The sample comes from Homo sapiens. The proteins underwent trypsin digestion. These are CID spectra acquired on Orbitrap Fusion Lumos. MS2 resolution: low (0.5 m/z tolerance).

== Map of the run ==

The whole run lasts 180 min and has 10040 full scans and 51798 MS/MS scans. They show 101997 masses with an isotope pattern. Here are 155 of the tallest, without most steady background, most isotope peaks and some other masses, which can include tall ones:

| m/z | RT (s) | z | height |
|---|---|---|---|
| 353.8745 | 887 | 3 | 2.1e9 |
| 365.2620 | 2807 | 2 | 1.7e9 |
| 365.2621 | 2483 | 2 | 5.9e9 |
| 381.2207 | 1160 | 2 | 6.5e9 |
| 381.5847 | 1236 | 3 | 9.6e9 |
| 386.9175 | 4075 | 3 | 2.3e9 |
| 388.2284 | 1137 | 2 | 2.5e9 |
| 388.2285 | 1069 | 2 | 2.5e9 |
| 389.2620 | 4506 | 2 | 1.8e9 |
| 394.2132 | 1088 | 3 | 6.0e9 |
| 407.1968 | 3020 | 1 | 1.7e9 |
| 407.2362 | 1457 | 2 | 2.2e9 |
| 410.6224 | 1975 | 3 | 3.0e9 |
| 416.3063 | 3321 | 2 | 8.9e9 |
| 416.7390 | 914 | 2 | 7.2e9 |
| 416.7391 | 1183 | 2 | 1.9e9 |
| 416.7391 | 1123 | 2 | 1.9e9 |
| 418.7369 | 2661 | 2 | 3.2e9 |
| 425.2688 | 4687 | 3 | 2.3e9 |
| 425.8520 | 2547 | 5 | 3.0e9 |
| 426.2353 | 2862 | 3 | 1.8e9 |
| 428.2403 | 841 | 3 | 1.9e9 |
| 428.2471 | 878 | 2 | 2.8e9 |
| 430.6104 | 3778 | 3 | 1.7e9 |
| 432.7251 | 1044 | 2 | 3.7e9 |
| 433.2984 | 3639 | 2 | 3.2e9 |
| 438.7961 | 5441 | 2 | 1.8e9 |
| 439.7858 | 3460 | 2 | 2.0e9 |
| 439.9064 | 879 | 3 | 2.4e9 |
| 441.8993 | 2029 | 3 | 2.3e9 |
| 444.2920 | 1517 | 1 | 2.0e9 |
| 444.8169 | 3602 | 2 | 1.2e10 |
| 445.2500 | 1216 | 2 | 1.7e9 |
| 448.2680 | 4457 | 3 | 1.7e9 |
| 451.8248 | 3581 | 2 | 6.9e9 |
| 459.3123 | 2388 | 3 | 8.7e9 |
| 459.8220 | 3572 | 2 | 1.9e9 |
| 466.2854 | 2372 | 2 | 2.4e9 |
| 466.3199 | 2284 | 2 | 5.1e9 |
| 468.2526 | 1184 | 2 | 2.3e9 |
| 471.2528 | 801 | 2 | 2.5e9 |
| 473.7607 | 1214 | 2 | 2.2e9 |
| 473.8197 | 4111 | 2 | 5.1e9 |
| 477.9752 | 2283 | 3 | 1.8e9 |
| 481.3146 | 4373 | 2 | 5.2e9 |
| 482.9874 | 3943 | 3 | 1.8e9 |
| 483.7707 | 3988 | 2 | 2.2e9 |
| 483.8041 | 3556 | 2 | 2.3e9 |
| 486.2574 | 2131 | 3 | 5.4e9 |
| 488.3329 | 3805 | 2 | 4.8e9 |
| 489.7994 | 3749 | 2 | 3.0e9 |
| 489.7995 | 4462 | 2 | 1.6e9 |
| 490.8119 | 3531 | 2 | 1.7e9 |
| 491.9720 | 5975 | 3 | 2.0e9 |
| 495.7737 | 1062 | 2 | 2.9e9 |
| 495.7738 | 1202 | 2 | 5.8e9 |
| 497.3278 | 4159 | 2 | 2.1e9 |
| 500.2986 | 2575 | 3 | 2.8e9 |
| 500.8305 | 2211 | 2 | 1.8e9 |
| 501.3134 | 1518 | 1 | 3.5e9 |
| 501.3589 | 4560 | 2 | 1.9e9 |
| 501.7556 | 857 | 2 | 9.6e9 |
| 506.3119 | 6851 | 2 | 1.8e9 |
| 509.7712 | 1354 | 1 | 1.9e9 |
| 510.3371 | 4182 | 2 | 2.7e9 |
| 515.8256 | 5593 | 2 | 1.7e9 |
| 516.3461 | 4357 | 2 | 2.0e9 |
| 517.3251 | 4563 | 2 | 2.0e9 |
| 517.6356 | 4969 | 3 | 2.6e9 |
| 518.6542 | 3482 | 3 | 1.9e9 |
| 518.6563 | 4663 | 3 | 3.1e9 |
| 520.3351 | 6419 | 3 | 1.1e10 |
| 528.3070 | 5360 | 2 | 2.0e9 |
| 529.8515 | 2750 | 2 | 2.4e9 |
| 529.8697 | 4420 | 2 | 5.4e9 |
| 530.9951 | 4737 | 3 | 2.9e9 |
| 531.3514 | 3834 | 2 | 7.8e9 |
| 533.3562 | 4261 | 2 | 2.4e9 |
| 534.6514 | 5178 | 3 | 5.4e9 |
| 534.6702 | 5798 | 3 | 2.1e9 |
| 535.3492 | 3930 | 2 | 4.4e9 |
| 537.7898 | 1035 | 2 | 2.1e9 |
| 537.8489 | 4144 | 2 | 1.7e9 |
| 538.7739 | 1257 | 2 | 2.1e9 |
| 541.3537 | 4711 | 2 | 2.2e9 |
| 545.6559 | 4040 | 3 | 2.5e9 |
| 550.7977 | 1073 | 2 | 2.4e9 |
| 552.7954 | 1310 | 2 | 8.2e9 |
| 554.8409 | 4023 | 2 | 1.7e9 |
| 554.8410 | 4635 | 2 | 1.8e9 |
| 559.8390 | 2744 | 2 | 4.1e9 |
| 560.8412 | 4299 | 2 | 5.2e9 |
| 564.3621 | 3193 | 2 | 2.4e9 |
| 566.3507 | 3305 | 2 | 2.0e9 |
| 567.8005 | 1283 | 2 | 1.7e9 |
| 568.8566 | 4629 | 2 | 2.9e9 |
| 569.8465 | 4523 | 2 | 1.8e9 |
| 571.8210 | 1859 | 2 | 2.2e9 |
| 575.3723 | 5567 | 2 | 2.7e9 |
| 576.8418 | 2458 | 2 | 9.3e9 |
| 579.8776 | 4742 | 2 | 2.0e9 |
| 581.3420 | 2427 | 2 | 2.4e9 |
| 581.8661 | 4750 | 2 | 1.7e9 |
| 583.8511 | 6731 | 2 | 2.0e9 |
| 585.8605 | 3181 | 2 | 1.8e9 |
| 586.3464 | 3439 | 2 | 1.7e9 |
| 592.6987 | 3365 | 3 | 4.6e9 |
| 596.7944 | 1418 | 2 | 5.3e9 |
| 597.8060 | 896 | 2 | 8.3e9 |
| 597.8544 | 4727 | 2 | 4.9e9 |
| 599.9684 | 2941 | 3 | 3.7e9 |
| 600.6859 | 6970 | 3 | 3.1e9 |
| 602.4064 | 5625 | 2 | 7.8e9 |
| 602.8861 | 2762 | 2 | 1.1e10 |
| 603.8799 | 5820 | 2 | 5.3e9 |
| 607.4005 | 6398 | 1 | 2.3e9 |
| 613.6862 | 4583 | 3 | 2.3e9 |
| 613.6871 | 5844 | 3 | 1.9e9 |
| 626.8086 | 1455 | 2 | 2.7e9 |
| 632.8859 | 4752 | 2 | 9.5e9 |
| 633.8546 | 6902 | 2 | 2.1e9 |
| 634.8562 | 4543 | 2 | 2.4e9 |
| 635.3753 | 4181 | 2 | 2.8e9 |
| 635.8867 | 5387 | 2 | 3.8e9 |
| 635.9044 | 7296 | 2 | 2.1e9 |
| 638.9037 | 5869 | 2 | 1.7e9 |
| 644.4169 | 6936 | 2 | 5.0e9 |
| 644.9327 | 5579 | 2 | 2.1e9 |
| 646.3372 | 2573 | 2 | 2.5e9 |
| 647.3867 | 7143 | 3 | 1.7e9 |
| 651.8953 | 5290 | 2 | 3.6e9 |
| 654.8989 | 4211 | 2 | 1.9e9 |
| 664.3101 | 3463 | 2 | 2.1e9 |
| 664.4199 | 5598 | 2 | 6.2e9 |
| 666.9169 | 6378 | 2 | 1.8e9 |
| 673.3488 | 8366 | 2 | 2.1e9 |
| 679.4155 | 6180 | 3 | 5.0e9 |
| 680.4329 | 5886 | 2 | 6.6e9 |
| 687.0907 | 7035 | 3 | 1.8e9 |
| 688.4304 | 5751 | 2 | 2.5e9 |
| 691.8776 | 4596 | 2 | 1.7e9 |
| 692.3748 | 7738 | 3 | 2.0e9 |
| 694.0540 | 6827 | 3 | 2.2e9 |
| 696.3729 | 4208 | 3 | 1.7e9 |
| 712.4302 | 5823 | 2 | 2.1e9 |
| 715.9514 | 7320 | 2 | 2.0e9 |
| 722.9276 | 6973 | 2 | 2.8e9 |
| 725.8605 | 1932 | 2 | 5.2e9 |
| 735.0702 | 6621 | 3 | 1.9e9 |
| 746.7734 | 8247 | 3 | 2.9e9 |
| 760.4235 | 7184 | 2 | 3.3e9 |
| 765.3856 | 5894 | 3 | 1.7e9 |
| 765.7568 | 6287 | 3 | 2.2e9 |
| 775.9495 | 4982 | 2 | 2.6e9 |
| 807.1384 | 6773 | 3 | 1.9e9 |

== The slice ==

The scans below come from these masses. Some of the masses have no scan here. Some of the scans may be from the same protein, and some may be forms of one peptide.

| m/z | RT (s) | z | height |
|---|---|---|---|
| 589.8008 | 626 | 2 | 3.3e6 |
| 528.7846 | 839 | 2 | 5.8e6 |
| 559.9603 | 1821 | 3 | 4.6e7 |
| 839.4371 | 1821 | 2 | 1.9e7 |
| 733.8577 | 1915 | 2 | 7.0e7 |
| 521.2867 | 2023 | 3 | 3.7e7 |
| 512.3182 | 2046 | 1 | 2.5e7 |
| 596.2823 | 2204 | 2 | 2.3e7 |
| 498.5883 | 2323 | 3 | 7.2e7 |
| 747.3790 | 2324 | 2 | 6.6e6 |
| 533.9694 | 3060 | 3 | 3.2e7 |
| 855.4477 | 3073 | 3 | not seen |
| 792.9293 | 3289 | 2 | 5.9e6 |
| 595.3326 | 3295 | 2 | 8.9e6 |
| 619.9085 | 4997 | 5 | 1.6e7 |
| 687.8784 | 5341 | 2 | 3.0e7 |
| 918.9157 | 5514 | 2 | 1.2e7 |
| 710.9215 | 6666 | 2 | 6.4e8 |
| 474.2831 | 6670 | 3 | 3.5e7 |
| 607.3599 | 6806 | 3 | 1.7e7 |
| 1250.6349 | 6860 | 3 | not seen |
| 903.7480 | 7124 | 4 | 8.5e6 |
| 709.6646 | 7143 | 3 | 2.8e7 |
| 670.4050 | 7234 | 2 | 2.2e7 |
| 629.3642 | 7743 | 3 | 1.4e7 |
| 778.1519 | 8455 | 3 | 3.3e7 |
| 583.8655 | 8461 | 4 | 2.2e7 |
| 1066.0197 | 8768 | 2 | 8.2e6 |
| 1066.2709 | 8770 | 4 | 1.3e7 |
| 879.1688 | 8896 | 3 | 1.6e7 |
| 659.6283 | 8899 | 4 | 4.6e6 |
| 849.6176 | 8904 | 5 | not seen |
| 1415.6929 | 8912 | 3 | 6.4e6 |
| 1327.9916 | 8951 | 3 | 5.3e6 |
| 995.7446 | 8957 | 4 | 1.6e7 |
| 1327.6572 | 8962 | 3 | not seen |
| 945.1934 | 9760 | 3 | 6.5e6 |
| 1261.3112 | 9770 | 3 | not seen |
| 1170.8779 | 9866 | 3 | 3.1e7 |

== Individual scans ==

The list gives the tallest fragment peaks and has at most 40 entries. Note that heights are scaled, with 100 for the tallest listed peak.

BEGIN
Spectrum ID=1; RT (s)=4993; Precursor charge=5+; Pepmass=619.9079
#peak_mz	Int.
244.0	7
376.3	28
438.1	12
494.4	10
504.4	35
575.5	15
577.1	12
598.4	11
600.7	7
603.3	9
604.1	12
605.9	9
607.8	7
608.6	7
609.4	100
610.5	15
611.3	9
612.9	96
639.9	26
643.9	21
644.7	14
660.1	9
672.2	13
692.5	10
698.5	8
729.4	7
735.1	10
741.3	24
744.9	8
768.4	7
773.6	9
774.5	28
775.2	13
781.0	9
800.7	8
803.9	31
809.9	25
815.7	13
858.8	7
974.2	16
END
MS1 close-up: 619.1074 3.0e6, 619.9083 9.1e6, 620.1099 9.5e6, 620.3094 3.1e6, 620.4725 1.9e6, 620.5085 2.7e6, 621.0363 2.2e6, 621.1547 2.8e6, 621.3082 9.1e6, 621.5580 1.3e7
Interpretation: [TMT6plex]-DGEDQTQDTELVETRPAGDGTFQK[TMT6plex]
Chance of being right: 90%
Could also be: -
From: HLA class I histocompatibility antigen, A alpha chain (HLA-A, P04439) (or a close relative)
Matched peaks:
  376.3 y1
  504.4 y2
  575.5 y9²⁺
  698.5 y17³⁺
  741.3 y18³⁺
  768.4 y12²⁺
  774.5 b5
  781.0 b12²⁺
  974.2 b15²⁺

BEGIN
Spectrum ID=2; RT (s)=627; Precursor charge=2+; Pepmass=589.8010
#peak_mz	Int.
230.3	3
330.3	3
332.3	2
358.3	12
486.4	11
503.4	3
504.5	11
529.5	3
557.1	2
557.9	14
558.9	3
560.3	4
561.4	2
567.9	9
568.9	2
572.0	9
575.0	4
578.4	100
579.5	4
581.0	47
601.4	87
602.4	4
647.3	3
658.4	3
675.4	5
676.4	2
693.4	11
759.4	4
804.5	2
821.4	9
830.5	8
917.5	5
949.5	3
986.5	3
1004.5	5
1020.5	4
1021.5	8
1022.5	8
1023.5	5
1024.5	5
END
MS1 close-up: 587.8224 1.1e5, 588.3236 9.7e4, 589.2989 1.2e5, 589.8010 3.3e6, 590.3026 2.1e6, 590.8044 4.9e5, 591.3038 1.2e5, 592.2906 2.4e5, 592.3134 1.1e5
Interpretation: [TMT6plex]-QQN[Deamidated]GTASSR
Chance of being right: 99%
Could also be: -
From: G-patch domain and KOW motifs-containing protein (GPKOW, Q92917)
Matched peaks:
  330.3 a1
  332.3 y3-NH3
  358.3 b1
  486.4 b2
  503.4 y5-H2O
  560.3 y6-H2O
  578.4 y6
  579.5 y6 M+1
  581.0 precursor-H2O²⁺
  601.4 b3
  602.4 b3 M+1
  658.4 b4
  675.4 y7-H2O
  693.4 y7
  759.4 b5
  804.5 y8-NH3
  821.4 y8
  830.5 b6
  917.5 b7
  986.5 b8-H2O
  1004.5 b8

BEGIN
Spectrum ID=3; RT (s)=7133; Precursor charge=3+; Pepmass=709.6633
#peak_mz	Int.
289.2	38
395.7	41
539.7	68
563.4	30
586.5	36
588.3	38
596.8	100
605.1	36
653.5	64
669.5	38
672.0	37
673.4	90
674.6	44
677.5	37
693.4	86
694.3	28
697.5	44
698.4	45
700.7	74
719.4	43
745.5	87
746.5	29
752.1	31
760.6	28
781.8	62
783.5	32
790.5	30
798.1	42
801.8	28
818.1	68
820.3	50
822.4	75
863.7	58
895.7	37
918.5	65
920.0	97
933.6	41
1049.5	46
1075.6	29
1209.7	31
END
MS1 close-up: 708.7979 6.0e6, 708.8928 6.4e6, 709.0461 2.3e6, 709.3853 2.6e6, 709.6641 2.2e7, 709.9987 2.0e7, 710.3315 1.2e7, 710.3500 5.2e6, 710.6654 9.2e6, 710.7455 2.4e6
Interpretation: [TMT6plex]-MAGVMAQC[Carbamidomethyl]GGLEC[Carbamidomethyl]MLNR
Chance of being right: 99%
Could also be: -
From: E3 ubiquitin-protein ligase UBR4 (UBR4, Q5T4S7)
Matched peaks:
  289.2 y2
  539.7 b8²⁺
  588.3 b4
  596.8 b10²⁺
  605.1 y10²⁺
  653.5 b11²⁺
  669.5 y11²⁺
  693.4 y5
  694.3 y5 M+1
  719.4 b5
  790.5 b6
  798.1 b13²⁺
  820.3 y14²⁺
  822.4 y6
  863.7 b14²⁺
  918.5 b7
  920.0 b15²⁺
  1049.5 y9

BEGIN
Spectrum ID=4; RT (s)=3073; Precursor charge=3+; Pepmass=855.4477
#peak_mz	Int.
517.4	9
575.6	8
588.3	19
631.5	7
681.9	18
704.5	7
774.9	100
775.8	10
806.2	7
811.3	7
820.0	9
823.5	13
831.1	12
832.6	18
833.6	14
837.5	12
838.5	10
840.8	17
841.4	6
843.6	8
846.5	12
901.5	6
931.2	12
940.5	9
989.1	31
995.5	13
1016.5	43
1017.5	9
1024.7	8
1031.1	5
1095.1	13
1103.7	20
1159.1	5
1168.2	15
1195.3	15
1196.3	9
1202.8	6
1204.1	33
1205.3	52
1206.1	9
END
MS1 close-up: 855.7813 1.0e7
Interpretation: [TMT6plex]-EGTAPSEN[Deamidated]GETK[TMT6plex]AEEAQK[TMT6plex]
Chance of being right: 99%
Could also be: -
From: High mobility group nucleosome-binding domain-containing protein 3 (HMGN3, Q15651)
Matched peaks:
  517.4 b3
  575.6 y3
  588.3 b4
  631.5 y7²⁺
  681.9 y8²⁺
  704.5 y4
  774.9 y10²⁺
  823.5 y11-H2O²⁺
  831.1 b12²⁺
  832.6 y11²⁺
  901.5 b7
  931.2 b14²⁺
  940.5 y13²⁺
  989.1 y14²⁺
  995.5 b15²⁺
  1016.5 b8
  1017.5 b8 M+1
  1024.7 y15²⁺
  1031.1 b16²⁺
  1103.7 y17²⁺
  1202.8 b10

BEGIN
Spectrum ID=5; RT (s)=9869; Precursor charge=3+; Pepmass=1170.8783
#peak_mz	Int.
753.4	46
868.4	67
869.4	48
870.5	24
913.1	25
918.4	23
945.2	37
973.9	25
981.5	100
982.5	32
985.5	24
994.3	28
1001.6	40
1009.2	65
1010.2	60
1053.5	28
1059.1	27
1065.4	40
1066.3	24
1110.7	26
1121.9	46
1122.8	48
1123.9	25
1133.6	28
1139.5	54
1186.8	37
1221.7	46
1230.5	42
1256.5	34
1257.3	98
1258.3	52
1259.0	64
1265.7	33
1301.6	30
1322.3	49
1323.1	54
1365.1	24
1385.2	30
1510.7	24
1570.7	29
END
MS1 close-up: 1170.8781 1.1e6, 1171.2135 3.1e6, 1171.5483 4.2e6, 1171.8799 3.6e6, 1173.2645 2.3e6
Interpretation: [Acetyl]-AAAEEGC[Carbamidomethyl]SVGAEADRELEELLESALDDFDK[TMT6plex]
Chance of being right: 90%
Could also be: -
From: Peroxisomal biogenesis factor 19 (PEX19, P40855)
Matched peaks:
  753.4 y4
  868.4 y5
  981.5 y6
  982.5 y6 M+1
  1009.2 b19²⁺
  1065.4 b20²⁺
  1121.9 b21²⁺
  1133.6 y17²⁺ or y29³⁺
  1139.5 y8
  1186.8 b22²⁺
  1230.5 b23²⁺
  1265.7 b24²⁺
  1322.3 b25²⁺
  1510.7 b28²⁺

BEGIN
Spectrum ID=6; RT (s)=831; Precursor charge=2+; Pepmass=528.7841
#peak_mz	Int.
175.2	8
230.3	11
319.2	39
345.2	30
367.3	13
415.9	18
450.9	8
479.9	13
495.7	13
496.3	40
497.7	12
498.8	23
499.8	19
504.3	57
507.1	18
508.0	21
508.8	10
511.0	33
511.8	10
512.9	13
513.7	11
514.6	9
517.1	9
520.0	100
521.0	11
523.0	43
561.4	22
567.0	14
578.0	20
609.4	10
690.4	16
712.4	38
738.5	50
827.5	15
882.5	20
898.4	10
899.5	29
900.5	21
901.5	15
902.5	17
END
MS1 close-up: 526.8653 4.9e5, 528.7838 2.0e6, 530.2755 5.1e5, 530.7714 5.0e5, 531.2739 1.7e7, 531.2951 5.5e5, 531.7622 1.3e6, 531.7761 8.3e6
Interpretation: [TMT6plex]-HEIESGR
Chance of being right: 95%
Could also be: -
From: GTP-binding protein 1 (GTPBP1, O00178)
Matched peaks:
  175.2 y1
  319.2 y3
  367.3 b1
  496.3 b2
  520.0 precursor-H2O²⁺
  561.4 y5
  609.4 b3
  690.4 y6
  738.5 b4
  882.5 b6

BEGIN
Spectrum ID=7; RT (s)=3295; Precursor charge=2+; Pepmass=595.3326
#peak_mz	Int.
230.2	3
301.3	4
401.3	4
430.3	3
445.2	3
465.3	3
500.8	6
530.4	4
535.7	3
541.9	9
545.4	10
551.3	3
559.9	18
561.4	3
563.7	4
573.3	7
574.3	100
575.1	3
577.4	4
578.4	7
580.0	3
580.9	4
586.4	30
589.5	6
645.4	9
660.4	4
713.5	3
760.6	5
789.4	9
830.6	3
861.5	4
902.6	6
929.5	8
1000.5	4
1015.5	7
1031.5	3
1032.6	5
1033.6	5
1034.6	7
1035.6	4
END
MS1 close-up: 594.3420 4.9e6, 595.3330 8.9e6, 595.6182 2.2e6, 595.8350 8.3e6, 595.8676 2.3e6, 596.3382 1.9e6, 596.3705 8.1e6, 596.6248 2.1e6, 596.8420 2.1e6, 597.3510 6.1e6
Interpretation: [TMT6plex]-AETEELIR
Chance of being right: 85%
Could also be: none of these - 15%
From: Protein PML (PML, P29590)
Matched peaks:
  301.3 b1
  401.3 y3
  430.3 b2
  530.4 y4
  586.4 precursor-H2O²⁺
  660.4 b4
  760.6 y6
  789.4 b5
  902.6 b6
  1015.5 b7

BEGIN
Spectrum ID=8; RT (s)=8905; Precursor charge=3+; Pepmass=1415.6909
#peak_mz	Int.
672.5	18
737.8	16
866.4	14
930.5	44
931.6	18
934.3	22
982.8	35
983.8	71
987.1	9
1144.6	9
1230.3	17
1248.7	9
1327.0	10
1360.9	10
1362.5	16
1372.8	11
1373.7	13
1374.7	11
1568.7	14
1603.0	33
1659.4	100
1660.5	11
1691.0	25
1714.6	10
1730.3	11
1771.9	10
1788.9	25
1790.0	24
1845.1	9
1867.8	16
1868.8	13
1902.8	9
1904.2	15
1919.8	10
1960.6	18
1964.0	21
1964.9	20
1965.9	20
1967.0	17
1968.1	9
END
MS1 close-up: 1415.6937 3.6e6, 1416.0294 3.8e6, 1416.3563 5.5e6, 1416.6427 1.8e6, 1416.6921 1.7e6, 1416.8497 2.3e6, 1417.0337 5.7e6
Interpretation: [TMT6plex]-VLMVEEPSMNLEWLYGC[Carbamidomethyl]PPPYHTFEEPVYMK[TMT6plex] with an M+1 precursor
Chance of being right: 30%
Could also be: [TMT6plex]-VLMVEEPSMN[Deamidated]LEWLYGC[Carbamidomethyl]PPPYHTFEEPVYMK[TMT6plex] - 25%; none of these - 45%
From: Cytochrome c oxidase subunit 1 (MT-CO1, P00395), if the peptide is right
Matched peaks under the best match:
  672.5 b4
  866.4 y5
  930.5 b6
  931.6 b6 M+1
  982.8 y14²⁺
  1372.8 y9
  1964.0 y14
  1964.9 y14 M+1

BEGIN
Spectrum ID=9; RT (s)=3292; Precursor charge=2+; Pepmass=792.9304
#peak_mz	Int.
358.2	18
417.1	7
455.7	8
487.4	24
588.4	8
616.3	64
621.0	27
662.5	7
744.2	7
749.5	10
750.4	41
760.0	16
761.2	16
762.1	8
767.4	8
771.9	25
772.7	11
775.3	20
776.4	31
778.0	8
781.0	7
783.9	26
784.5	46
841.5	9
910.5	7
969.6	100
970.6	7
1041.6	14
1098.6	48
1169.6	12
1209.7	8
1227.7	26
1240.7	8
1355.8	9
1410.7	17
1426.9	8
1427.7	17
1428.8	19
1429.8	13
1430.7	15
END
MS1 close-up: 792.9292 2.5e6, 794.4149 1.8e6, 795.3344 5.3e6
Interpretation: [TMT6plex]-QEEPQSLQAAVR
Chance of being right: 99%
Could also be: -
From: Protein PML (PML, P29590)
Matched peaks:
  358.2 b1
  487.4 b2
  588.4 a3
  616.3 b3
  783.9 precursor-H2O²⁺
  841.5 b5
  910.5 b6-H2O
  969.6 y9
  970.6 y9 M+1
  1041.6 b7
  1098.6 y10
  1169.6 b8
  1209.7 y11-H2O
  1227.7 y11
  1240.7 b9
  1410.7 b11

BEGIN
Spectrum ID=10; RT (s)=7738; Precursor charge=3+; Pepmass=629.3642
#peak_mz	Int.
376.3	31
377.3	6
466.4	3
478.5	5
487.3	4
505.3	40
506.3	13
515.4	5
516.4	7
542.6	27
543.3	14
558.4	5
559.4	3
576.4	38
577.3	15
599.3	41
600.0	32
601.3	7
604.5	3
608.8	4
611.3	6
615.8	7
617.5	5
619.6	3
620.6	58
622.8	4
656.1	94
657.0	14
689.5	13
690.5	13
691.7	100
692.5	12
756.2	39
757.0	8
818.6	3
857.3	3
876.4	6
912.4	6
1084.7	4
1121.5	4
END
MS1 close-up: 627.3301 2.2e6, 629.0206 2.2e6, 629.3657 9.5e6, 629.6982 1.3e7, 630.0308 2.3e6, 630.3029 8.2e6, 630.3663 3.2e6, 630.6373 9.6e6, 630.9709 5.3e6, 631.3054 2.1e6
Interpretation: [TMT6plex]-LC[Carbamidomethyl]NPGLAELIAEK[TMT6plex]
Chance of being right: 99%
Could also be: -
From: Glycogen phosphorylase, liver form (PYGL, P06737)
Matched peaks:
  376.3 y1
  377.3 y1 M+1
  466.4 y6²⁺
  478.5 b7²⁺
  487.3 y2-H2O
  505.3 y2
  506.3 y2 M+1
  542.6 b8²⁺
  576.4 y3
  577.3 y3 M+1
  599.3 b9²⁺
  617.5 b3
  656.1 b10²⁺
  689.5 y4
  691.7 b11²⁺
  756.2 b12²⁺
  1084.7 b8

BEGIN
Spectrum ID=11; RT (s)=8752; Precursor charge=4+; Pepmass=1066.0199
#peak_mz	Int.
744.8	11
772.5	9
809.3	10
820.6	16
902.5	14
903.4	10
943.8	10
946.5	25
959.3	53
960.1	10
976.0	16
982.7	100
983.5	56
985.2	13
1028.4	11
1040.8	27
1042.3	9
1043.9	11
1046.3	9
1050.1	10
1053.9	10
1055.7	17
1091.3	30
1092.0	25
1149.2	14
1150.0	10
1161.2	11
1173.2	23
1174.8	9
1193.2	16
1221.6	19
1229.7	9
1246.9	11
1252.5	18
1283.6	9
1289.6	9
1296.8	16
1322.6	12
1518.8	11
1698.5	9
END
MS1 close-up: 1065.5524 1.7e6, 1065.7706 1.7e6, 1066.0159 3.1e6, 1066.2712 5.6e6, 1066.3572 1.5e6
Interpretation: [TMT6plex]-VLM[Oxidation]VEEPSMNLEWLYGC[Carbamidomethyl]PPPYHTFEEPVYMK[TMT6plex] with an M+1 precursor
Chance of being right: 55%
Could also be: none of these - 45%
From: Cytochrome c oxidase subunit 1 (MT-CO1, P00395), if the peptide is right
Matched peaks:
  946.5 b6
  959.3 b14²⁺
  982.7 y14²⁺
  1040.8 b15²⁺
  1091.3 y16²⁺
  1149.2 b17²⁺

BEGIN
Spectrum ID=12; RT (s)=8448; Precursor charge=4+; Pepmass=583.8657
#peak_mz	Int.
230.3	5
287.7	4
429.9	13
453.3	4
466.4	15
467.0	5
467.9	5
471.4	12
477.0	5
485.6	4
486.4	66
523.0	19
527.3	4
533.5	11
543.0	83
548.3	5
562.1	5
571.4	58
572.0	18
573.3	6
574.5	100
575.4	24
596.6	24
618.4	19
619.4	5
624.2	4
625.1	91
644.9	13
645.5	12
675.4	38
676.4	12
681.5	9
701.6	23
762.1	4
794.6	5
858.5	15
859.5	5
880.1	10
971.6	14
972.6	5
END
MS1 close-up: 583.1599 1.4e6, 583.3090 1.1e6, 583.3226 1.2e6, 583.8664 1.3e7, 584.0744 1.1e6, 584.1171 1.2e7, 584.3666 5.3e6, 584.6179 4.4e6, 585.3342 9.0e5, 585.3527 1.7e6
Interpretation: [TMT6plex]-AVSELELLGFIK[TMT6plex]PTK[TMT6plex]
Chance of being right: 99%
Could also be: -
From: Origin recognition complex subunit 3 (ORC3, Q9UBD5)
Matched peaks:
  287.7 y3²⁺
  429.9 b6²⁺
  466.4 y4²⁺
  486.4 b7²⁺
  523.0 y5²⁺
  543.0 b8²⁺
  571.4 b9²⁺
  573.3 y11³⁺
  574.5 y3
  575.4 y3 M+1
  596.6 y6²⁺
  625.1 y7²⁺
  644.9 b10²⁺
  681.5 y8²⁺
  701.6 b11²⁺
  858.5 b6
  859.5 b6 M+1
  880.1 b12²⁺
  971.6 b7
  972.6 b7 M+1

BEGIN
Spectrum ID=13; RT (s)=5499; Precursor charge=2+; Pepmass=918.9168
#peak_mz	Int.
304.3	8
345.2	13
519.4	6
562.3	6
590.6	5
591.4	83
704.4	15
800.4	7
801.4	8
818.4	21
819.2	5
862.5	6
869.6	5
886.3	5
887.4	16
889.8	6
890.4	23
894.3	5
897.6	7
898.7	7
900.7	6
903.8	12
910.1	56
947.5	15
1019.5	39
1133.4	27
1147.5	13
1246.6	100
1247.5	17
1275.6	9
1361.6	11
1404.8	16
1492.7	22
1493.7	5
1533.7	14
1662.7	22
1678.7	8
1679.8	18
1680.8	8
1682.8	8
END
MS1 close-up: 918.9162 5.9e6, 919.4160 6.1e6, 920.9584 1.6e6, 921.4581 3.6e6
Interpretation: [TMT6plex]-DMDLWEQQEEER
Chance of being right: 99%
Could also be: -
From: Eukaryotic translation initiation factor 3 subunit A (EIF3A, Q14152)
Matched peaks:
  304.3 y2
  345.2 b1
  562.3 y4
  591.4 b3
  704.4 b4
  800.4 y6-H2O
  801.4 y6-NH3
  818.4 y6
  862.5 a5
  890.4 b5
  910.1 precursor-H2O²⁺
  947.5 y7
  1019.5 b6
  1133.4 y8
  1147.5 b7
  1246.6 y9
  1247.5 y9 M+1
  1275.6 b8
  1361.6 y10
  1404.8 b9
  1492.7 y11
  1493.7 y11 M+1
  1533.7 b10
  1662.7 b11

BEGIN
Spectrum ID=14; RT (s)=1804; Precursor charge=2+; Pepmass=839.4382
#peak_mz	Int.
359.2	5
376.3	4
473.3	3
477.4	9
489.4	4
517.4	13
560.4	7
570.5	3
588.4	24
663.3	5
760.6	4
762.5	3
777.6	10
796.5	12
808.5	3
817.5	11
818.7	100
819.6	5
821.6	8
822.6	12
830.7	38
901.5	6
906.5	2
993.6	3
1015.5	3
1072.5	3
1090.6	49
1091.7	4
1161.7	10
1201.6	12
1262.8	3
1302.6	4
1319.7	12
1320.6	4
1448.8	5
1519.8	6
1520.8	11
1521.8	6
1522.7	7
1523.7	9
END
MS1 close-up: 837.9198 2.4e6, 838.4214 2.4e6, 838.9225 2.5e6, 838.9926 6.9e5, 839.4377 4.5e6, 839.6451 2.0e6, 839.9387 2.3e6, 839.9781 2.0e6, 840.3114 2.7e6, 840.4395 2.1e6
Relative to scan 4, this peptide measures about 886.46 Da lighter. The peaks in common include scan 4's b3, b4 and b7.
Interpretation: [TMT6plex]-EGTAPSENGETK[TMT6plex]
Chance of being right: 99%
Could also be: -
From: High mobility group nucleosome-binding domain-containing protein 3 (HMGN3, Q15651)
Matched peaks:
  359.2 b1
  376.3 y1
  477.4 y2
  489.4 a3
  517.4 b3
  560.4 a4
  570.5 b4-H2O
  588.4 b4
  663.3 y4
  760.6 y5-NH3
  777.6 y5
  830.7 precursor-H2O²⁺
  901.5 b7
  906.5 y6
  993.6 y7
  1015.5 b8
  1072.5 b9
  1090.6 y8
  1091.7 y8 M+1
  1161.7 y9
  1201.6 b10
  1262.8 y10
  1302.6 b11
  1319.7 y11
  1320.6 y11 M+1

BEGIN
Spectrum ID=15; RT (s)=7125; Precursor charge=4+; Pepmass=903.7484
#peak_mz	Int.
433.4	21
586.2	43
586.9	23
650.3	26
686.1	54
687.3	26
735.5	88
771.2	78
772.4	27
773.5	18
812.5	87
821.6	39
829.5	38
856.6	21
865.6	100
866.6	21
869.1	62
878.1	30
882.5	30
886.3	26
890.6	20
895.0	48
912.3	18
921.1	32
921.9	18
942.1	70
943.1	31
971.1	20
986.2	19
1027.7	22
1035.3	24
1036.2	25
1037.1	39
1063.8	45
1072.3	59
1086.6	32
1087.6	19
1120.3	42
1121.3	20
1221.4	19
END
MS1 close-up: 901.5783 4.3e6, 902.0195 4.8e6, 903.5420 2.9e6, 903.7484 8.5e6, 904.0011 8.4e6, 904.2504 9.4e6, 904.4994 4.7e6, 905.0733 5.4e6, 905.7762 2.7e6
Interpretation: [TMT6plex]-K[TMT6plex]QQNVDQAVATLQGEGLSVTGTVC[Carbamidomethyl]HVGK[TMT6plex]
Chance of being right: 99%
Could also be: -
From: Dehydrogenase/reductase SDR family member 4-like 2 (DHRS4L2, Q6PKH6) (or a close relative)
Matched peaks:
  433.4 y2
  586.2 b6²⁺
  650.3 b7²⁺
  686.1 b8²⁺
  735.5 b9²⁺
  771.2 b10²⁺
  821.6 b11²⁺
  829.5 y5
  856.6 y15-H2O²⁺
  865.6 y15²⁺
  878.1 b12²⁺
  942.1 b13²⁺
  986.2 y17²⁺
  1027.7 y18-H2O²⁺ or b25³⁺
  1035.3 b15²⁺
  1063.8 b16²⁺
  1072.3 y19²⁺
  1086.6 y8
  1087.6 y8 M+1
  1120.3 b17²⁺
  1221.4 y22²⁺

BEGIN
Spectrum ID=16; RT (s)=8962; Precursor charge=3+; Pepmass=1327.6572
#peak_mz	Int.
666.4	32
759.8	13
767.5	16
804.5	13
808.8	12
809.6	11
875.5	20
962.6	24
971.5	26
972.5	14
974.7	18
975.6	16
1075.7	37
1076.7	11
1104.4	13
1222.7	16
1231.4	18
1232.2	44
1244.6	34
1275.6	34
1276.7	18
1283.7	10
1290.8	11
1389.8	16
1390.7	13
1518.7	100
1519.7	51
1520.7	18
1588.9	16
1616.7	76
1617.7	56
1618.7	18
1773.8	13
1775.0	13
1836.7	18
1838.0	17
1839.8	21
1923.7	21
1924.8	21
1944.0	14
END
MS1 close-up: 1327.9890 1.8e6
Interpretation: [TMT6plex]-LQFWAVTAENEPSAGLLSGYPFQC[Carbamidomethyl]LGFTPEHQR with an M+1 precursor
Chance of being right: 95%
Could also be: -
From: Lysosomal acid glucosylceramidase (GBA1, P04062)
Matched peaks:
  666.4 y5
  767.5 y6
  804.5 b4
  808.8 y13²⁺ or b12²⁺
  875.5 b5
  962.6 y16²⁺
  971.5 y8
  974.7 b6
  1075.7 b7 or y18²⁺
  1104.4 y19²⁺
  1231.4 b21²⁺ or y22²⁺
  1244.6 y10
  1275.6 b9
  1276.7 b9 M+1
  1389.8 b10
  1390.7 b10 M+1
  1518.7 b11
  1588.9 y29²⁺
  1616.7 y13
  1617.7 y13 M+1
  1773.8 b14
  1775.0 b14 M+1
  1836.7 y15
  1839.8 b31²⁺
  1923.7 y16
  1924.8 y16 M+1
  1944.0 b16

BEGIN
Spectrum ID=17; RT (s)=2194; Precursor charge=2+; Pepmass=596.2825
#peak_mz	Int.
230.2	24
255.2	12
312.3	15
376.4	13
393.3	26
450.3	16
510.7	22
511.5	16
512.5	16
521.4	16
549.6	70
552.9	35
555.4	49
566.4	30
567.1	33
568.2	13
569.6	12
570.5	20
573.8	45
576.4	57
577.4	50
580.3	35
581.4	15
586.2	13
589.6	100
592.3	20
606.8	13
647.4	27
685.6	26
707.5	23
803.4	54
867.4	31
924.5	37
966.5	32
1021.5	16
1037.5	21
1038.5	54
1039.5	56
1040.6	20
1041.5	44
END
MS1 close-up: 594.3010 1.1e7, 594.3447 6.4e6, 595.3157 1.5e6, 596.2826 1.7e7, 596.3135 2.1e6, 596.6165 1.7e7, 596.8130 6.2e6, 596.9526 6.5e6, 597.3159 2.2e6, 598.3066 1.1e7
Interpretation: no confident match

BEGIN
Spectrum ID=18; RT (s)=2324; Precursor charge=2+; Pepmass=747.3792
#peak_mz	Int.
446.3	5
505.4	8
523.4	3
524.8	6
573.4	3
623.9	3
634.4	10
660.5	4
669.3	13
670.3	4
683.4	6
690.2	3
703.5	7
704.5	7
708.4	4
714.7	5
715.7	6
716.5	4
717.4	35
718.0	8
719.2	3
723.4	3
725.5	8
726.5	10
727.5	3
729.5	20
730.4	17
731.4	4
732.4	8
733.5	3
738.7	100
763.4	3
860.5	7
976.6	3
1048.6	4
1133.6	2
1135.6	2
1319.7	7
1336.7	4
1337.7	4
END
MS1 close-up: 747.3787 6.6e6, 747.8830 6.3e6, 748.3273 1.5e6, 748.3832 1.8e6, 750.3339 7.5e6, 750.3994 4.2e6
Interpretation: [TMT6plex]-SEREEVSSWR
Chance of being right: 98%
Could also be: -
From: Eukaryotic translation initiation factor 3 subunit A (EIF3A, Q14152)
Matched peaks:
  446.3 b2
  524.8 y8²⁺
  634.4 y5
  703.5 a4
  731.4 b4
  738.7 precursor-H2O²⁺
  763.4 y6
  860.5 b5
  1048.6 y8
  1133.6 b8
  1319.7 b9

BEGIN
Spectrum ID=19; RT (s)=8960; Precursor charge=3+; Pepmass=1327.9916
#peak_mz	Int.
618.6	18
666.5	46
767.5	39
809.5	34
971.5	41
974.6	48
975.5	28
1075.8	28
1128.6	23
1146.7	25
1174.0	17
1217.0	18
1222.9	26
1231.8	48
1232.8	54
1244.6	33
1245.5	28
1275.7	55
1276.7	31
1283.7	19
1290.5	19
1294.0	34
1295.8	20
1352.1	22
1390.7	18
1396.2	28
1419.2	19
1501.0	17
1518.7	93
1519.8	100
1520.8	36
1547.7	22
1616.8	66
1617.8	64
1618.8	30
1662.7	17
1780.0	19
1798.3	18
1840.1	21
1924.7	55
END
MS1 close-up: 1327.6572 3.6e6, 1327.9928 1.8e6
Interpretation: [TMT6plex]-LQFWAVTAENEPSAGLLSGYPFQC[Carbamidomethyl]LGFTPEHQR with an M+2 precursor
Chance of being right: 85%
Could also be: none of these - 15%
From: Lysosomal acid glucosylceramidase (GBA1, P04062)
Matched peaks:
  618.6 b3
  666.5 y5
  767.5 y6
  971.5 y8
  974.6 b6
  975.5 b6 M+1
  1075.8 y18²⁺ or b7
  1128.6 b8-H2O
  1146.7 b8
  1222.9 y22-H2O²⁺ or b21-NH3²⁺
  1231.8 y22²⁺
  1244.6 y10
  1245.5 y10 M+1
  1275.7 b9
  1276.7 b9 M+1
  1295.8 b22-H2O²⁺
  1518.7 b11
  1519.8 y12
  1520.8 y12 M+1
  1616.8 y13
  1617.8 y13 M+1
  1780.0 y14

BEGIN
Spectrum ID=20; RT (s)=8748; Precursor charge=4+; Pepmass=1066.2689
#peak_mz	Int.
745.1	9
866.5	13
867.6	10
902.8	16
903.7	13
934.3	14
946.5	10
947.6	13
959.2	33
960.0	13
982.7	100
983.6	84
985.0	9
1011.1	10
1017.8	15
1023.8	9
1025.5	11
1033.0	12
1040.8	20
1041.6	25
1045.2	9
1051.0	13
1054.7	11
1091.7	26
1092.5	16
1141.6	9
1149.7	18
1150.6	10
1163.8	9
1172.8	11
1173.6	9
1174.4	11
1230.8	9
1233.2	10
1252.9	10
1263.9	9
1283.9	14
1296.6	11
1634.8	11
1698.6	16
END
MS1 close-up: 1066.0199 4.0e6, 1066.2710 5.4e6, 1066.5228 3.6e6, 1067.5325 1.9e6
Interpretation: [TMT6plex]-VLM[Oxidation]VEEPSMNLEWLYGC[Carbamidomethyl]PPPYHTFEEPVYMK[TMT6plex] with an M+2 precursor
Chance of being right: 45%
Could also be: [TMT6plex]-VLM[Oxidation]VEEPSMN[Deamidated]LEWLYGC[Carbamidomethyl]PPPYHTFEEPVYMK[TMT6plex] with an M+1 precursor - 10%; none of these - 45%
From: Cytochrome c oxidase subunit 1 (MT-CO1, P00395), if the peptide is right
Matched peaks under the best match:
  745.1 b11²⁺
  866.5 y5
  946.5 b6
  959.2 b14²⁺
  982.7 y14²⁺
  1025.5 b7-H2O
  1040.8 b15²⁺
  1163.8 y17-H2O²⁺
  1172.8 y17²⁺

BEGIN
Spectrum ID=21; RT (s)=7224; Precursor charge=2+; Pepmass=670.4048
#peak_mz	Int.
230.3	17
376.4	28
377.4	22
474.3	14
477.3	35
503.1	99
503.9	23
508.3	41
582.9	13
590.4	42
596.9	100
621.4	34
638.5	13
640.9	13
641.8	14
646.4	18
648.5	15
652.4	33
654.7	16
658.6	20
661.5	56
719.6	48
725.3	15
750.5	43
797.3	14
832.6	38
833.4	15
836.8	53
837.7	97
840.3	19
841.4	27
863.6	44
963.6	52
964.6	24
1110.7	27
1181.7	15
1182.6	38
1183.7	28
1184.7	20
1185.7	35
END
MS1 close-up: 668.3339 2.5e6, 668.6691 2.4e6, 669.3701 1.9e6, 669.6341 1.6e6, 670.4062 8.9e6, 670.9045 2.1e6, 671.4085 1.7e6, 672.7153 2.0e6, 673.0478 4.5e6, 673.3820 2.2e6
Interpretation: [TMT6plex]-FMIELTK[TMT6plex]
Chance of being right: 99%
Could also be: -
From: Zinc finger MYM-type protein 4 (ZMYM4, Q5VZL5)
Matched peaks:
  376.4 y1
  477.3 y2
  508.3 b2
  590.4 y3
  621.4 b3
  661.5 precursor-H2O²⁺
  719.6 y4
  750.5 b4
  832.6 y5
  833.4 y5 M+1
  863.6 b5
  963.6 y6

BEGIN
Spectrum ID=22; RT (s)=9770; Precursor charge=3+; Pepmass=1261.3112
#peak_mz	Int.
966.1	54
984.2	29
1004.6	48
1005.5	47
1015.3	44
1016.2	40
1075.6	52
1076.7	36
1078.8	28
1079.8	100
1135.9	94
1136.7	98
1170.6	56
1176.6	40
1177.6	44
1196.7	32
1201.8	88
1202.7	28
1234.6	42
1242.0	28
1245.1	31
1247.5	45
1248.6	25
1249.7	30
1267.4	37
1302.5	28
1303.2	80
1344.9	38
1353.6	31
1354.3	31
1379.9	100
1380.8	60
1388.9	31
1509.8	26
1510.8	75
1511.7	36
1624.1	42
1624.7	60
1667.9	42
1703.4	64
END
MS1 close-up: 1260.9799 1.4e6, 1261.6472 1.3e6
Interpretation: [TMT6plex]-K[TMT6plex]AMEEFFSDSGELVQ[Deamidated]IMMATANENLSAK[TMT6plex] with an M+2 precursor
Chance of being right: 45%
Could also be: [TMT6plex]-K[TMT6plex]AMEEFFSDSGELVQIMMATANEN[Deamidated]LSAK[TMT6plex] with an M+2 precursor - 25%; [TMT6plex]-K[TMT6plex]AMEEFFSDSGELVQIMMATAN[Deamidated]ENLSAK[TMT6plex] with an M+2 precursor - 10%; none of these - 20%
From: E3 ubiquitin-protein ligase UBR4 (UBR4, Q5T4S7), if the peptide is right
Matched peaks under the best match:
  1004.6 y7
  1015.3 b14²⁺
  1075.6 y8 or y18²⁺
  1079.8 b15²⁺
  1135.9 b16²⁺
  1176.6 y9 or y20²⁺
  1201.8 b17²⁺
  1247.5 y10
  1248.6 y10 M+1
  1267.4 b18²⁺
  1302.5 b19²⁺
  1353.6 b20²⁺
  1388.9 b21²⁺
  1509.8 y12
  1624.1 b25²⁺

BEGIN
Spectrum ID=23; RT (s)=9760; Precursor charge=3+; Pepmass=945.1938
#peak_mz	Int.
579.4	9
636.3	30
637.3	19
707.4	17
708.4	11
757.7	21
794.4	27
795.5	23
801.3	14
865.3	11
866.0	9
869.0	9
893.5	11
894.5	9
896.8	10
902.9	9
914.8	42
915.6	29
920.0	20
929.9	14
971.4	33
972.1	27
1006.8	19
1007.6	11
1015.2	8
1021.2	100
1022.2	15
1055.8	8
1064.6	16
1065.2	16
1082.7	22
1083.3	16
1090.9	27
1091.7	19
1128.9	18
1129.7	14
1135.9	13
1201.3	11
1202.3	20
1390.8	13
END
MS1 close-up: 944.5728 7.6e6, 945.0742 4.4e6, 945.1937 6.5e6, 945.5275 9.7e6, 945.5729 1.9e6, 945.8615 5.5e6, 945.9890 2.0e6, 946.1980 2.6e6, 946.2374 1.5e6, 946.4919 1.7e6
Interpretation: [TMT6plex]-LVLPIAYEFNPELVLVSAGFDAAR
Chance of being right: 90%
Could also be: -
From: Protein deacetylase HDAC6 (HDAC6, Q9UBN7)
Matched peaks:
  579.4 y5
  636.3 y6
  707.4 y7
  794.4 y8
  865.3 b13²⁺
  893.5 y9
  914.8 b14²⁺
  971.4 b15²⁺
  1082.7 y20-H2O²⁺

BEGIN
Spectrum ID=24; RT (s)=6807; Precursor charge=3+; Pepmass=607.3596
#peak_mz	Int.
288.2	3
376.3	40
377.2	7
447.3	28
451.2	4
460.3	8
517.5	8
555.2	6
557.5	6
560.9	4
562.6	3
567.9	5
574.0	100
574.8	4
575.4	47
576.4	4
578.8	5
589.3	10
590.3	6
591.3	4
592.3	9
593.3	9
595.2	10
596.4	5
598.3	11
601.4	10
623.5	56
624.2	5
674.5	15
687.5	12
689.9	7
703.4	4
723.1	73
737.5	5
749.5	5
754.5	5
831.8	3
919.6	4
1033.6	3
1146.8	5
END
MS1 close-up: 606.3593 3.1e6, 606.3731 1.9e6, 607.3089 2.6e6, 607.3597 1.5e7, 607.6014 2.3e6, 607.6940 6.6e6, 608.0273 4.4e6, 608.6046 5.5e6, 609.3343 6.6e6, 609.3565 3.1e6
Interpretation: [TMT6plex]-N[Deamidated]YIQGINLVQAK[TMT6plex]
Chance of being right: 65%
Could also be: [TMT6plex]-NYIQ[Deamidated]GINLVQAK[TMT6plex] - 30%
From: Large ribosomal subunit protein bL12m (MRPL12, P52815)
Matched peaks under the best match:
  288.2 y3²⁺
  376.3 y1
  377.2 y1 M+1
  447.3 y2
  460.3 b6²⁺
  517.5 b7²⁺
  557.5 y3-H2O
  574.0 b8²⁺
  575.4 y3
  576.4 y3 M+1
  593.3 a3
  601.4 precursor-H2O³⁺
  623.5 b9²⁺
  674.5 y4
  687.5 b10²⁺
  723.1 b11²⁺
  749.5 b4
  919.6 b6
  1033.6 b7
  1146.8 b8

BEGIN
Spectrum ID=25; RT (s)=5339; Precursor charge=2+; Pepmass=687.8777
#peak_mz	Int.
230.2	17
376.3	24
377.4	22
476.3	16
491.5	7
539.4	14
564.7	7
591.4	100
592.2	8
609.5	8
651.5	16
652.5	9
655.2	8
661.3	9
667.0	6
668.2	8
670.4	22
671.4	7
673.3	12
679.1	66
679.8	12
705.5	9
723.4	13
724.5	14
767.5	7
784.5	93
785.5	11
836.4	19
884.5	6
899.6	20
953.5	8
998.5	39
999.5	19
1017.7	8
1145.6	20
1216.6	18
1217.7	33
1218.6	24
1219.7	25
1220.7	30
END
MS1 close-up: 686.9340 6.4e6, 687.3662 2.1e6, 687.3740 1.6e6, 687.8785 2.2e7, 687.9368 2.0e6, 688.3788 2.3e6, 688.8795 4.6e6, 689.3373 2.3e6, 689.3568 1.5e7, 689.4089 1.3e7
Interpretation: [TMT6plex]-FVDNMYK[TMT6plex]
Chance of being right: 99%
Could also be: -
From: G-patch domain and KOW motifs-containing protein (GPKOW, Q92917)
Matched peaks:
  376.3 y1
  476.3 b2
  539.4 y2
  591.4 b3
  592.2 b3 M+1
  670.4 y3
  671.4 y3 M+1
  679.1 precursor-H2O²⁺
  705.5 b4
  767.5 y4-NH3
  784.5 y4
  785.5 y4 M+1
  836.4 b5
  899.6 y5
  998.5 y6

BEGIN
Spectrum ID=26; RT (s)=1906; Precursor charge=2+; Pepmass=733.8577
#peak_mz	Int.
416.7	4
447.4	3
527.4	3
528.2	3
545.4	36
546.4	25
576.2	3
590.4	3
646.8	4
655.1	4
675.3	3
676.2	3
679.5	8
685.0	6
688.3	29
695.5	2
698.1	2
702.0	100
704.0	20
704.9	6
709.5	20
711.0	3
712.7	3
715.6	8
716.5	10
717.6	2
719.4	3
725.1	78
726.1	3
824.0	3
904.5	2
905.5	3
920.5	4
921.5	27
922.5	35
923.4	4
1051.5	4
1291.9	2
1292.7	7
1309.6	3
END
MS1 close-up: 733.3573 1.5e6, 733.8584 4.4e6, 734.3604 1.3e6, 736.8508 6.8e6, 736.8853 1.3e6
Interpretation: [TMT6plex]-C[Carbamidomethyl]REMDEQIR with an M+1 precursor
Chance of being right: 98%
Could also be: -
From: Isoform 2 of Tropomyosin alpha-3 chain (TPM3, P06753-2) (or a close relative)
Matched peaks:
  527.4 y4-H2O
  545.4 y4
  546.4 b2
  675.3 b3
  904.5 b5-NH3
  920.5 y7
  921.5 b5

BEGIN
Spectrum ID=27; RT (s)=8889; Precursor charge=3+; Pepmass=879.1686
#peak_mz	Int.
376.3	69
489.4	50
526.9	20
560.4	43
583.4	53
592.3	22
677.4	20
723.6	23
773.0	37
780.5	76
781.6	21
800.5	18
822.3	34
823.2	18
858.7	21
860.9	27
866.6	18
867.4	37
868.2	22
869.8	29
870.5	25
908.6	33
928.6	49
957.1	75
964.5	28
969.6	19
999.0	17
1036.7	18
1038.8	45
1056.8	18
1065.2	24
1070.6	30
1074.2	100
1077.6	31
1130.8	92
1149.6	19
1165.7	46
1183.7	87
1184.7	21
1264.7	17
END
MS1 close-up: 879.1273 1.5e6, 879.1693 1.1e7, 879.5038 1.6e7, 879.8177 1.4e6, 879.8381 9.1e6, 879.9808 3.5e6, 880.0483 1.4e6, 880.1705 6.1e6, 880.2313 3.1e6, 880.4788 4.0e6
Interpretation: [TMT6plex]-LLALEEATLSTDLQQGYALK[TMT6plex]
Chance of being right: 99%
Could also be: -
From: E3 ubiquitin-protein ligase UBR4 (UBR4, Q5T4S7)
Matched peaks:
  376.3 y1
  489.4 y2
  560.4 y3
  677.4 b11-H2O²⁺
  723.6 y4
  780.5 y5
  781.6 y5 M+1
  800.5 b13²⁺
  869.8 y14²⁺
  908.6 y6
  928.6 b15²⁺
  957.1 b16²⁺
  969.6 b7
  999.0 y16²⁺
  1036.7 y7
  1038.8 b17²⁺
  1065.2 b18-H2O²⁺
  1070.6 b8
  1074.2 b18²⁺
  1130.8 b19²⁺
  1149.6 y8
  1165.7 b9-H2O
  1183.7 b9
  1184.7 b9 M+1
  1264.7 y9

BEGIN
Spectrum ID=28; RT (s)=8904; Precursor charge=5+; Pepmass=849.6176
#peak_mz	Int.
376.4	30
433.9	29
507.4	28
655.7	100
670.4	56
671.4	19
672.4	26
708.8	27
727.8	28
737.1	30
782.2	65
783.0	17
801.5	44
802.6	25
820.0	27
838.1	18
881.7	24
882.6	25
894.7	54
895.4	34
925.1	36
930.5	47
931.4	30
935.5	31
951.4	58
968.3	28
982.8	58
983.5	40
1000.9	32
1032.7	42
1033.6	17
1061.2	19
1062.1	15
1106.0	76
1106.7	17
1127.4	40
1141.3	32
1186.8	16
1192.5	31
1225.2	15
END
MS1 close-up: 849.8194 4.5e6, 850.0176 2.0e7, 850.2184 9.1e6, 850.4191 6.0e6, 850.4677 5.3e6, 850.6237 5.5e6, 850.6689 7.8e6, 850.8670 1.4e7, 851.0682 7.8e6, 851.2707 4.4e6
Interpretation: [TMT6plex]-VLMVEEPSMNLEWLYGC[Carbamidomethyl]PPPYHTFEEPVYMK[TMT6plex]
Chance of being right: 99%
Could also be: -
From: Cytochrome c oxidase subunit 1 (MT-CO1, P00395)
Matched peaks:
  376.4 y1
  433.9 y5²⁺
  507.4 y2
  670.4 y3
  671.4 y3 M+1
  672.4 b4
  708.8 y15³⁺
  727.8 y16³⁺
  737.1 b11²⁺
  782.2 y17³⁺
  801.5 b5
  802.6 b5 M+1
  820.0 y18³⁺
  925.1 y20³⁺
  930.5 b6
  931.4 b6 M+1
  982.8 y14²⁺
  1000.9 y22³⁺
  1032.7 b15²⁺
  1061.2 b16²⁺
  1106.0 y25³⁺
  1106.7 y7-H2O
  1141.3 b17²⁺

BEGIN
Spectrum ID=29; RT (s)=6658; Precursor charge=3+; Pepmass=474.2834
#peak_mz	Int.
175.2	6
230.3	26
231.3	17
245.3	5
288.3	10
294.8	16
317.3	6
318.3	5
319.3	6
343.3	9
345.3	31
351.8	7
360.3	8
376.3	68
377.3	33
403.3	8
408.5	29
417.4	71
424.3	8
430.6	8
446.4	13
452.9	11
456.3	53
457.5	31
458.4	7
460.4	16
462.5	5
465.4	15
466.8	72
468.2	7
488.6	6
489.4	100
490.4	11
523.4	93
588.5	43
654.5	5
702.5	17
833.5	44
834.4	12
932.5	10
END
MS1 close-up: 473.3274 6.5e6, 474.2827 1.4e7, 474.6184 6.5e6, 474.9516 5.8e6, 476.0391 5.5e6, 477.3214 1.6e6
Interpretation: [TMT6plex]-AWNTMVLK[TMT6plex]
Chance of being right: 99%
Could also be: -
From: Glycogen phosphorylase, liver form (PYGL, P06737)
Matched peaks:
  245.3 y2²⁺
  294.8 y3²⁺
  360.3 y4²⁺
  376.3 y1
  408.5 b5-H2O²⁺
  417.4 b5²⁺
  466.8 b6²⁺
  489.4 y2
  490.4 y2 M+1
  523.4 b7²⁺
  588.5 y3
  702.5 b4
  833.5 b5
  834.4 b5 M+1
  932.5 b6

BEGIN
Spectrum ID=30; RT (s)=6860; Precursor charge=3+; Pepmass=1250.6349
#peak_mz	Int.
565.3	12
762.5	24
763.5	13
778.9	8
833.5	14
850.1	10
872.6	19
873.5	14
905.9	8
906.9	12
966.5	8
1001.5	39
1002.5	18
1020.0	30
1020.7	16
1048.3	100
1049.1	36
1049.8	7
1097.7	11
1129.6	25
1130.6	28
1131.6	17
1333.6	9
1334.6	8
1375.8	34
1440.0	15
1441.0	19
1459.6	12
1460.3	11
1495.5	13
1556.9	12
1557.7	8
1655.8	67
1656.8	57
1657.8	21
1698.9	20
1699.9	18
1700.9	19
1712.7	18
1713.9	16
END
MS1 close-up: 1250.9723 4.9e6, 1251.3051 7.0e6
Interpretation: [TMT6plex]-QQDATVEPETEVVGPELPDDLEPQAAPTSTK[TMT6plex]
Chance of being right: 90%
Could also be: -
From: DNA-directed RNA polymerase I subunit RPA34 (POLR1G, O15446)
Matched peaks:
  565.3 y9²⁺
  762.5 y5
  763.5 y5 M+1
  778.9 b12²⁺
  833.5 y6
  850.1 y14²⁺
  872.6 b6
  905.9 b15²⁺
  906.9 y15²⁺
  1001.5 b7
  1002.5 b7 M+1
  1020.0 y17²⁺
  1048.3 y18²⁺
  1097.7 y19²⁺
  1129.6 y9
  1440.0 y25²⁺
  1459.6 b25²⁺
  1556.9 b12
  1557.7 b12 M+1
  1655.8 b13
  1656.8 b13 M+1
  1698.9 y14
  1699.9 y14 M+1
  1712.7 b14
  1713.9 b14 M+1

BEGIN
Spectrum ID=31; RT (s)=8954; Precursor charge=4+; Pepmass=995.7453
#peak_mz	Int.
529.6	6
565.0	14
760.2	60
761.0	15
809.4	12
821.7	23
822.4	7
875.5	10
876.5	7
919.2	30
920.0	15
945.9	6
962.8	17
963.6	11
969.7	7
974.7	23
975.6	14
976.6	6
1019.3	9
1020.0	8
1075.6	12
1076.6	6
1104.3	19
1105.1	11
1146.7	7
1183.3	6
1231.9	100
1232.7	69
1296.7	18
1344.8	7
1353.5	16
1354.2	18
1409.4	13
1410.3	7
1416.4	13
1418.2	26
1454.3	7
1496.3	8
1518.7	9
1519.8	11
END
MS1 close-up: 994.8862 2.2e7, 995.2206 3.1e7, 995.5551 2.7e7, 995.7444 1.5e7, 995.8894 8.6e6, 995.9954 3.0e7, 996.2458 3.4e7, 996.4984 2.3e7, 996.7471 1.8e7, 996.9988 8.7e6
Interpretation: [TMT6plex]-LQFWAVTAENEPSAGLLSGYPFQC[Carbamidomethyl]LGFTPEHQR
Chance of being right: 90%
Could also be: -
From: Lysosomal acid glucosylceramidase (GBA1, P04062)
Matched peaks:
  760.2 y20³⁺ or b11²⁺
  821.7 y22³⁺
  875.5 b5
  876.5 b5 M+1
  919.2 y15²⁺
  945.9 y25³⁺
  962.8 y16²⁺
  974.7 b6
  975.6 b6 M+1
  1019.3 y17²⁺
  1020.0 b17-H2O²⁺
  1075.6 b7 or y18²⁺
  1104.3 y19²⁺
  1146.7 b8
  1231.9 y22²⁺
  1353.5 y24²⁺
  1496.3 b25-H2O²⁺
  1518.7 b11
  1519.8 y12

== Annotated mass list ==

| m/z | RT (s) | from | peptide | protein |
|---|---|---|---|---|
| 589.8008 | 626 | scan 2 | [TMT6plex]-QQN[Deamidated]GTASSR | GPKOW |
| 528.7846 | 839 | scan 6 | [TMT6plex]-HEIESGR | GTPBP1 |
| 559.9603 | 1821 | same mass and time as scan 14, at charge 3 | [TMT6plex]-EGTAPSENGETK[TMT6plex] | HMGN3 |
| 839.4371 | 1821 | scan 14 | [TMT6plex]-EGTAPSENGETK[TMT6plex] | HMGN3 |
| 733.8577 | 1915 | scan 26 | [TMT6plex]-C[Carbamidomethyl]REMDEQIR with an M+1 precursor | TPM3 (or a close relative) |
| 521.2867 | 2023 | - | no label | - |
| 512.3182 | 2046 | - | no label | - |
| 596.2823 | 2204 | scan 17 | no label | - |
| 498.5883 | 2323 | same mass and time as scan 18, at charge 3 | [TMT6plex]-SEREEVSSWR | EIF3A |
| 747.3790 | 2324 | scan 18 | [TMT6plex]-SEREEVSSWR | EIF3A |
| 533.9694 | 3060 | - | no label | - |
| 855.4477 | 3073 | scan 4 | [TMT6plex]-EGTAPSEN[Deamidated]GETK[TMT6plex]AEEAQK[TMT6plex] | HMGN3 |
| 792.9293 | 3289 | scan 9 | [TMT6plex]-QEEPQSLQAAVR | PML |
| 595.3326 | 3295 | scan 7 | [TMT6plex]-AETEELIR | PML |
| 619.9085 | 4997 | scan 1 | [TMT6plex]-DGEDQTQDTELVETRPAGDGTFQK[TMT6plex] | HLA-A (or a close relative) |
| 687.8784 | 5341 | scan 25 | [TMT6plex]-FVDNMYK[TMT6plex] | GPKOW |
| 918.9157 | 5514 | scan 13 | [TMT6plex]-DMDLWEQQEEER | EIF3A |
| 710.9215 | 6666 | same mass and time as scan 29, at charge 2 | [TMT6plex]-AWNTMVLK[TMT6plex] | PYGL |
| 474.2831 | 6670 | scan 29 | [TMT6plex]-AWNTMVLK[TMT6plex] | PYGL |
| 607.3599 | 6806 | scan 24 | [TMT6plex]-N[Deamidated]YIQGINLVQAK[TMT6plex] (site uncertain) | MRPL12 |
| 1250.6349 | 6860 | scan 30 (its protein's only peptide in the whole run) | [TMT6plex]-QQDATVEPETEVVGPELPDDLEPQAAPTSTK[TMT6plex] | POLR1G (rests on one peptide) |
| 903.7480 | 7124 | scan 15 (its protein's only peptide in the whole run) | [TMT6plex]-K[TMT6plex]QQNVDQAVATLQGEGLSVTGTVC[Carbamidomethyl]HVGK[TMT6plex] | DHRS4L2 (or a close relative) (rests on one peptide) |
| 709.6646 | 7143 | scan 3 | [TMT6plex]-MAGVMAQC[Carbamidomethyl]GGLEC[Carbamidomethyl]MLNR | UBR4 |
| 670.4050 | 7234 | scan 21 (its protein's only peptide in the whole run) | [TMT6plex]-FMIELTK[TMT6plex] | ZMYM4 (rests on one peptide) |
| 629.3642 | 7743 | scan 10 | [TMT6plex]-LC[Carbamidomethyl]NPGLAELIAEK[TMT6plex] | PYGL |
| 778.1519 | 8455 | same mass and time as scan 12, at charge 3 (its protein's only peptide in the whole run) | [TMT6plex]-AVSELELLGFIK[TMT6plex]PTK[TMT6plex] | ORC3 (rests on one peptide) |
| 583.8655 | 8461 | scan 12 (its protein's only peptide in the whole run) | [TMT6plex]-AVSELELLGFIK[TMT6plex]PTK[TMT6plex] | ORC3 (rests on one peptide) |
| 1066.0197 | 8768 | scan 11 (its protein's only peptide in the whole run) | [TMT6plex]-VLM[Oxidation]VEEPSMNLEWLYGC[Carbamidomethyl]PPPYHTFEEPVYMK[TMT6plex] with an M+1 precursor (uncertain) | MT-CO1, if the peptide is right (rests on one peptide) |
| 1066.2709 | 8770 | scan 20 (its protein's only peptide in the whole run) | [TMT6plex]-VLM[Oxidation]VEEPSMNLEWLYGC[Carbamidomethyl]PPPYHTFEEPVYMK[TMT6plex] with an M+2 precursor (only a guess) | MT-CO1, if the peptide is right (rests on one peptide) |
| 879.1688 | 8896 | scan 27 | [TMT6plex]-LLALEEATLSTDLQQGYALK[TMT6plex] | UBR4 |
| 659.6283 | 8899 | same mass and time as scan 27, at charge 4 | [TMT6plex]-LLALEEATLSTDLQQGYALK[TMT6plex] | UBR4 |
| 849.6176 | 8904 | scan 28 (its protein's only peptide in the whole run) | [TMT6plex]-VLMVEEPSMNLEWLYGC[Carbamidomethyl]PPPYHTFEEPVYMK[TMT6plex] | MT-CO1 (rests on one peptide) |
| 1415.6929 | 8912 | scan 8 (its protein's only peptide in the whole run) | [TMT6plex]-VLMVEEPSMNLEWLYGC[Carbamidomethyl]PPPYHTFEEPVYMK[TMT6plex] with an M+1 precursor (only a guess) | MT-CO1, if the peptide is right (rests on one peptide) |
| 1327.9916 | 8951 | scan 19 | [TMT6plex]-LQFWAVTAENEPSAGLLSGYPFQC[Carbamidomethyl]LGFTPEHQR with an M+2 precursor | GBA1 |
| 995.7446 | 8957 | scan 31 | [TMT6plex]-LQFWAVTAENEPSAGLLSGYPFQC[Carbamidomethyl]LGFTPEHQR | GBA1 |
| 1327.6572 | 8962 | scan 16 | [TMT6plex]-LQFWAVTAENEPSAGLLSGYPFQC[Carbamidomethyl]LGFTPEHQR with an M+1 precursor | GBA1 |
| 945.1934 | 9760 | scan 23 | [TMT6plex]-LVLPIAYEFNPELVLVSAGFDAAR | HDAC6 |
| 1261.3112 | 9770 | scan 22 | [TMT6plex]-K[TMT6plex]AMEEFFSDSGELVQ[Deamidated]IMMATANENLSAK[TMT6plex] with an M+2 precursor (only a guess) | UBR4, if the peptide is right |
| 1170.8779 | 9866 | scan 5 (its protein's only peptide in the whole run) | [Acetyl]-AAAEEGC[Carbamidomethyl]SVGAEADRELEELLESALDDFDK[TMT6plex] | PEX19 (rests on one peptide) |

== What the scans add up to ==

- Scans 2 and 25: 2 peptides of G-patch domain and KOW motifs-containing protein (GPKOW, Q92917). These scans cover residues 306-314 and 366-372 of its 476 residues.
- Scans 3 and 27: 2 peptides of E3 ubiquitin-protein ligase UBR4 (UBR4, Q5T4S7). These scans cover residues 4220-4239 and 4475-4491 of its 5183 residues. Scan 22 may belong here too.
- Scans 4 and 14: 2 peptides of High mobility group nucleosome-binding domain-containing protein 3 (HMGN3, Q15651). These scans cover residues 73-90 of its 99 residues.
- Scans 7 and 9: 2 peptides of Protein PML (PML, P29590). These scans cover residues 273-280 and 361-372 of its 882 residues.
- Scans 10 and 29: 2 peptides of Glycogen phosphorylase, liver form (PYGL, P06737). These scans cover residues 495-507 and 797-804 of its 847 residues.
- Scans 13 and 18: 2 peptides of Eukaryotic translation initiation factor 3 subunit A (EIF3A, Q14152). These scans cover residues 721-732 and 1302-1311 of its 1382 residues.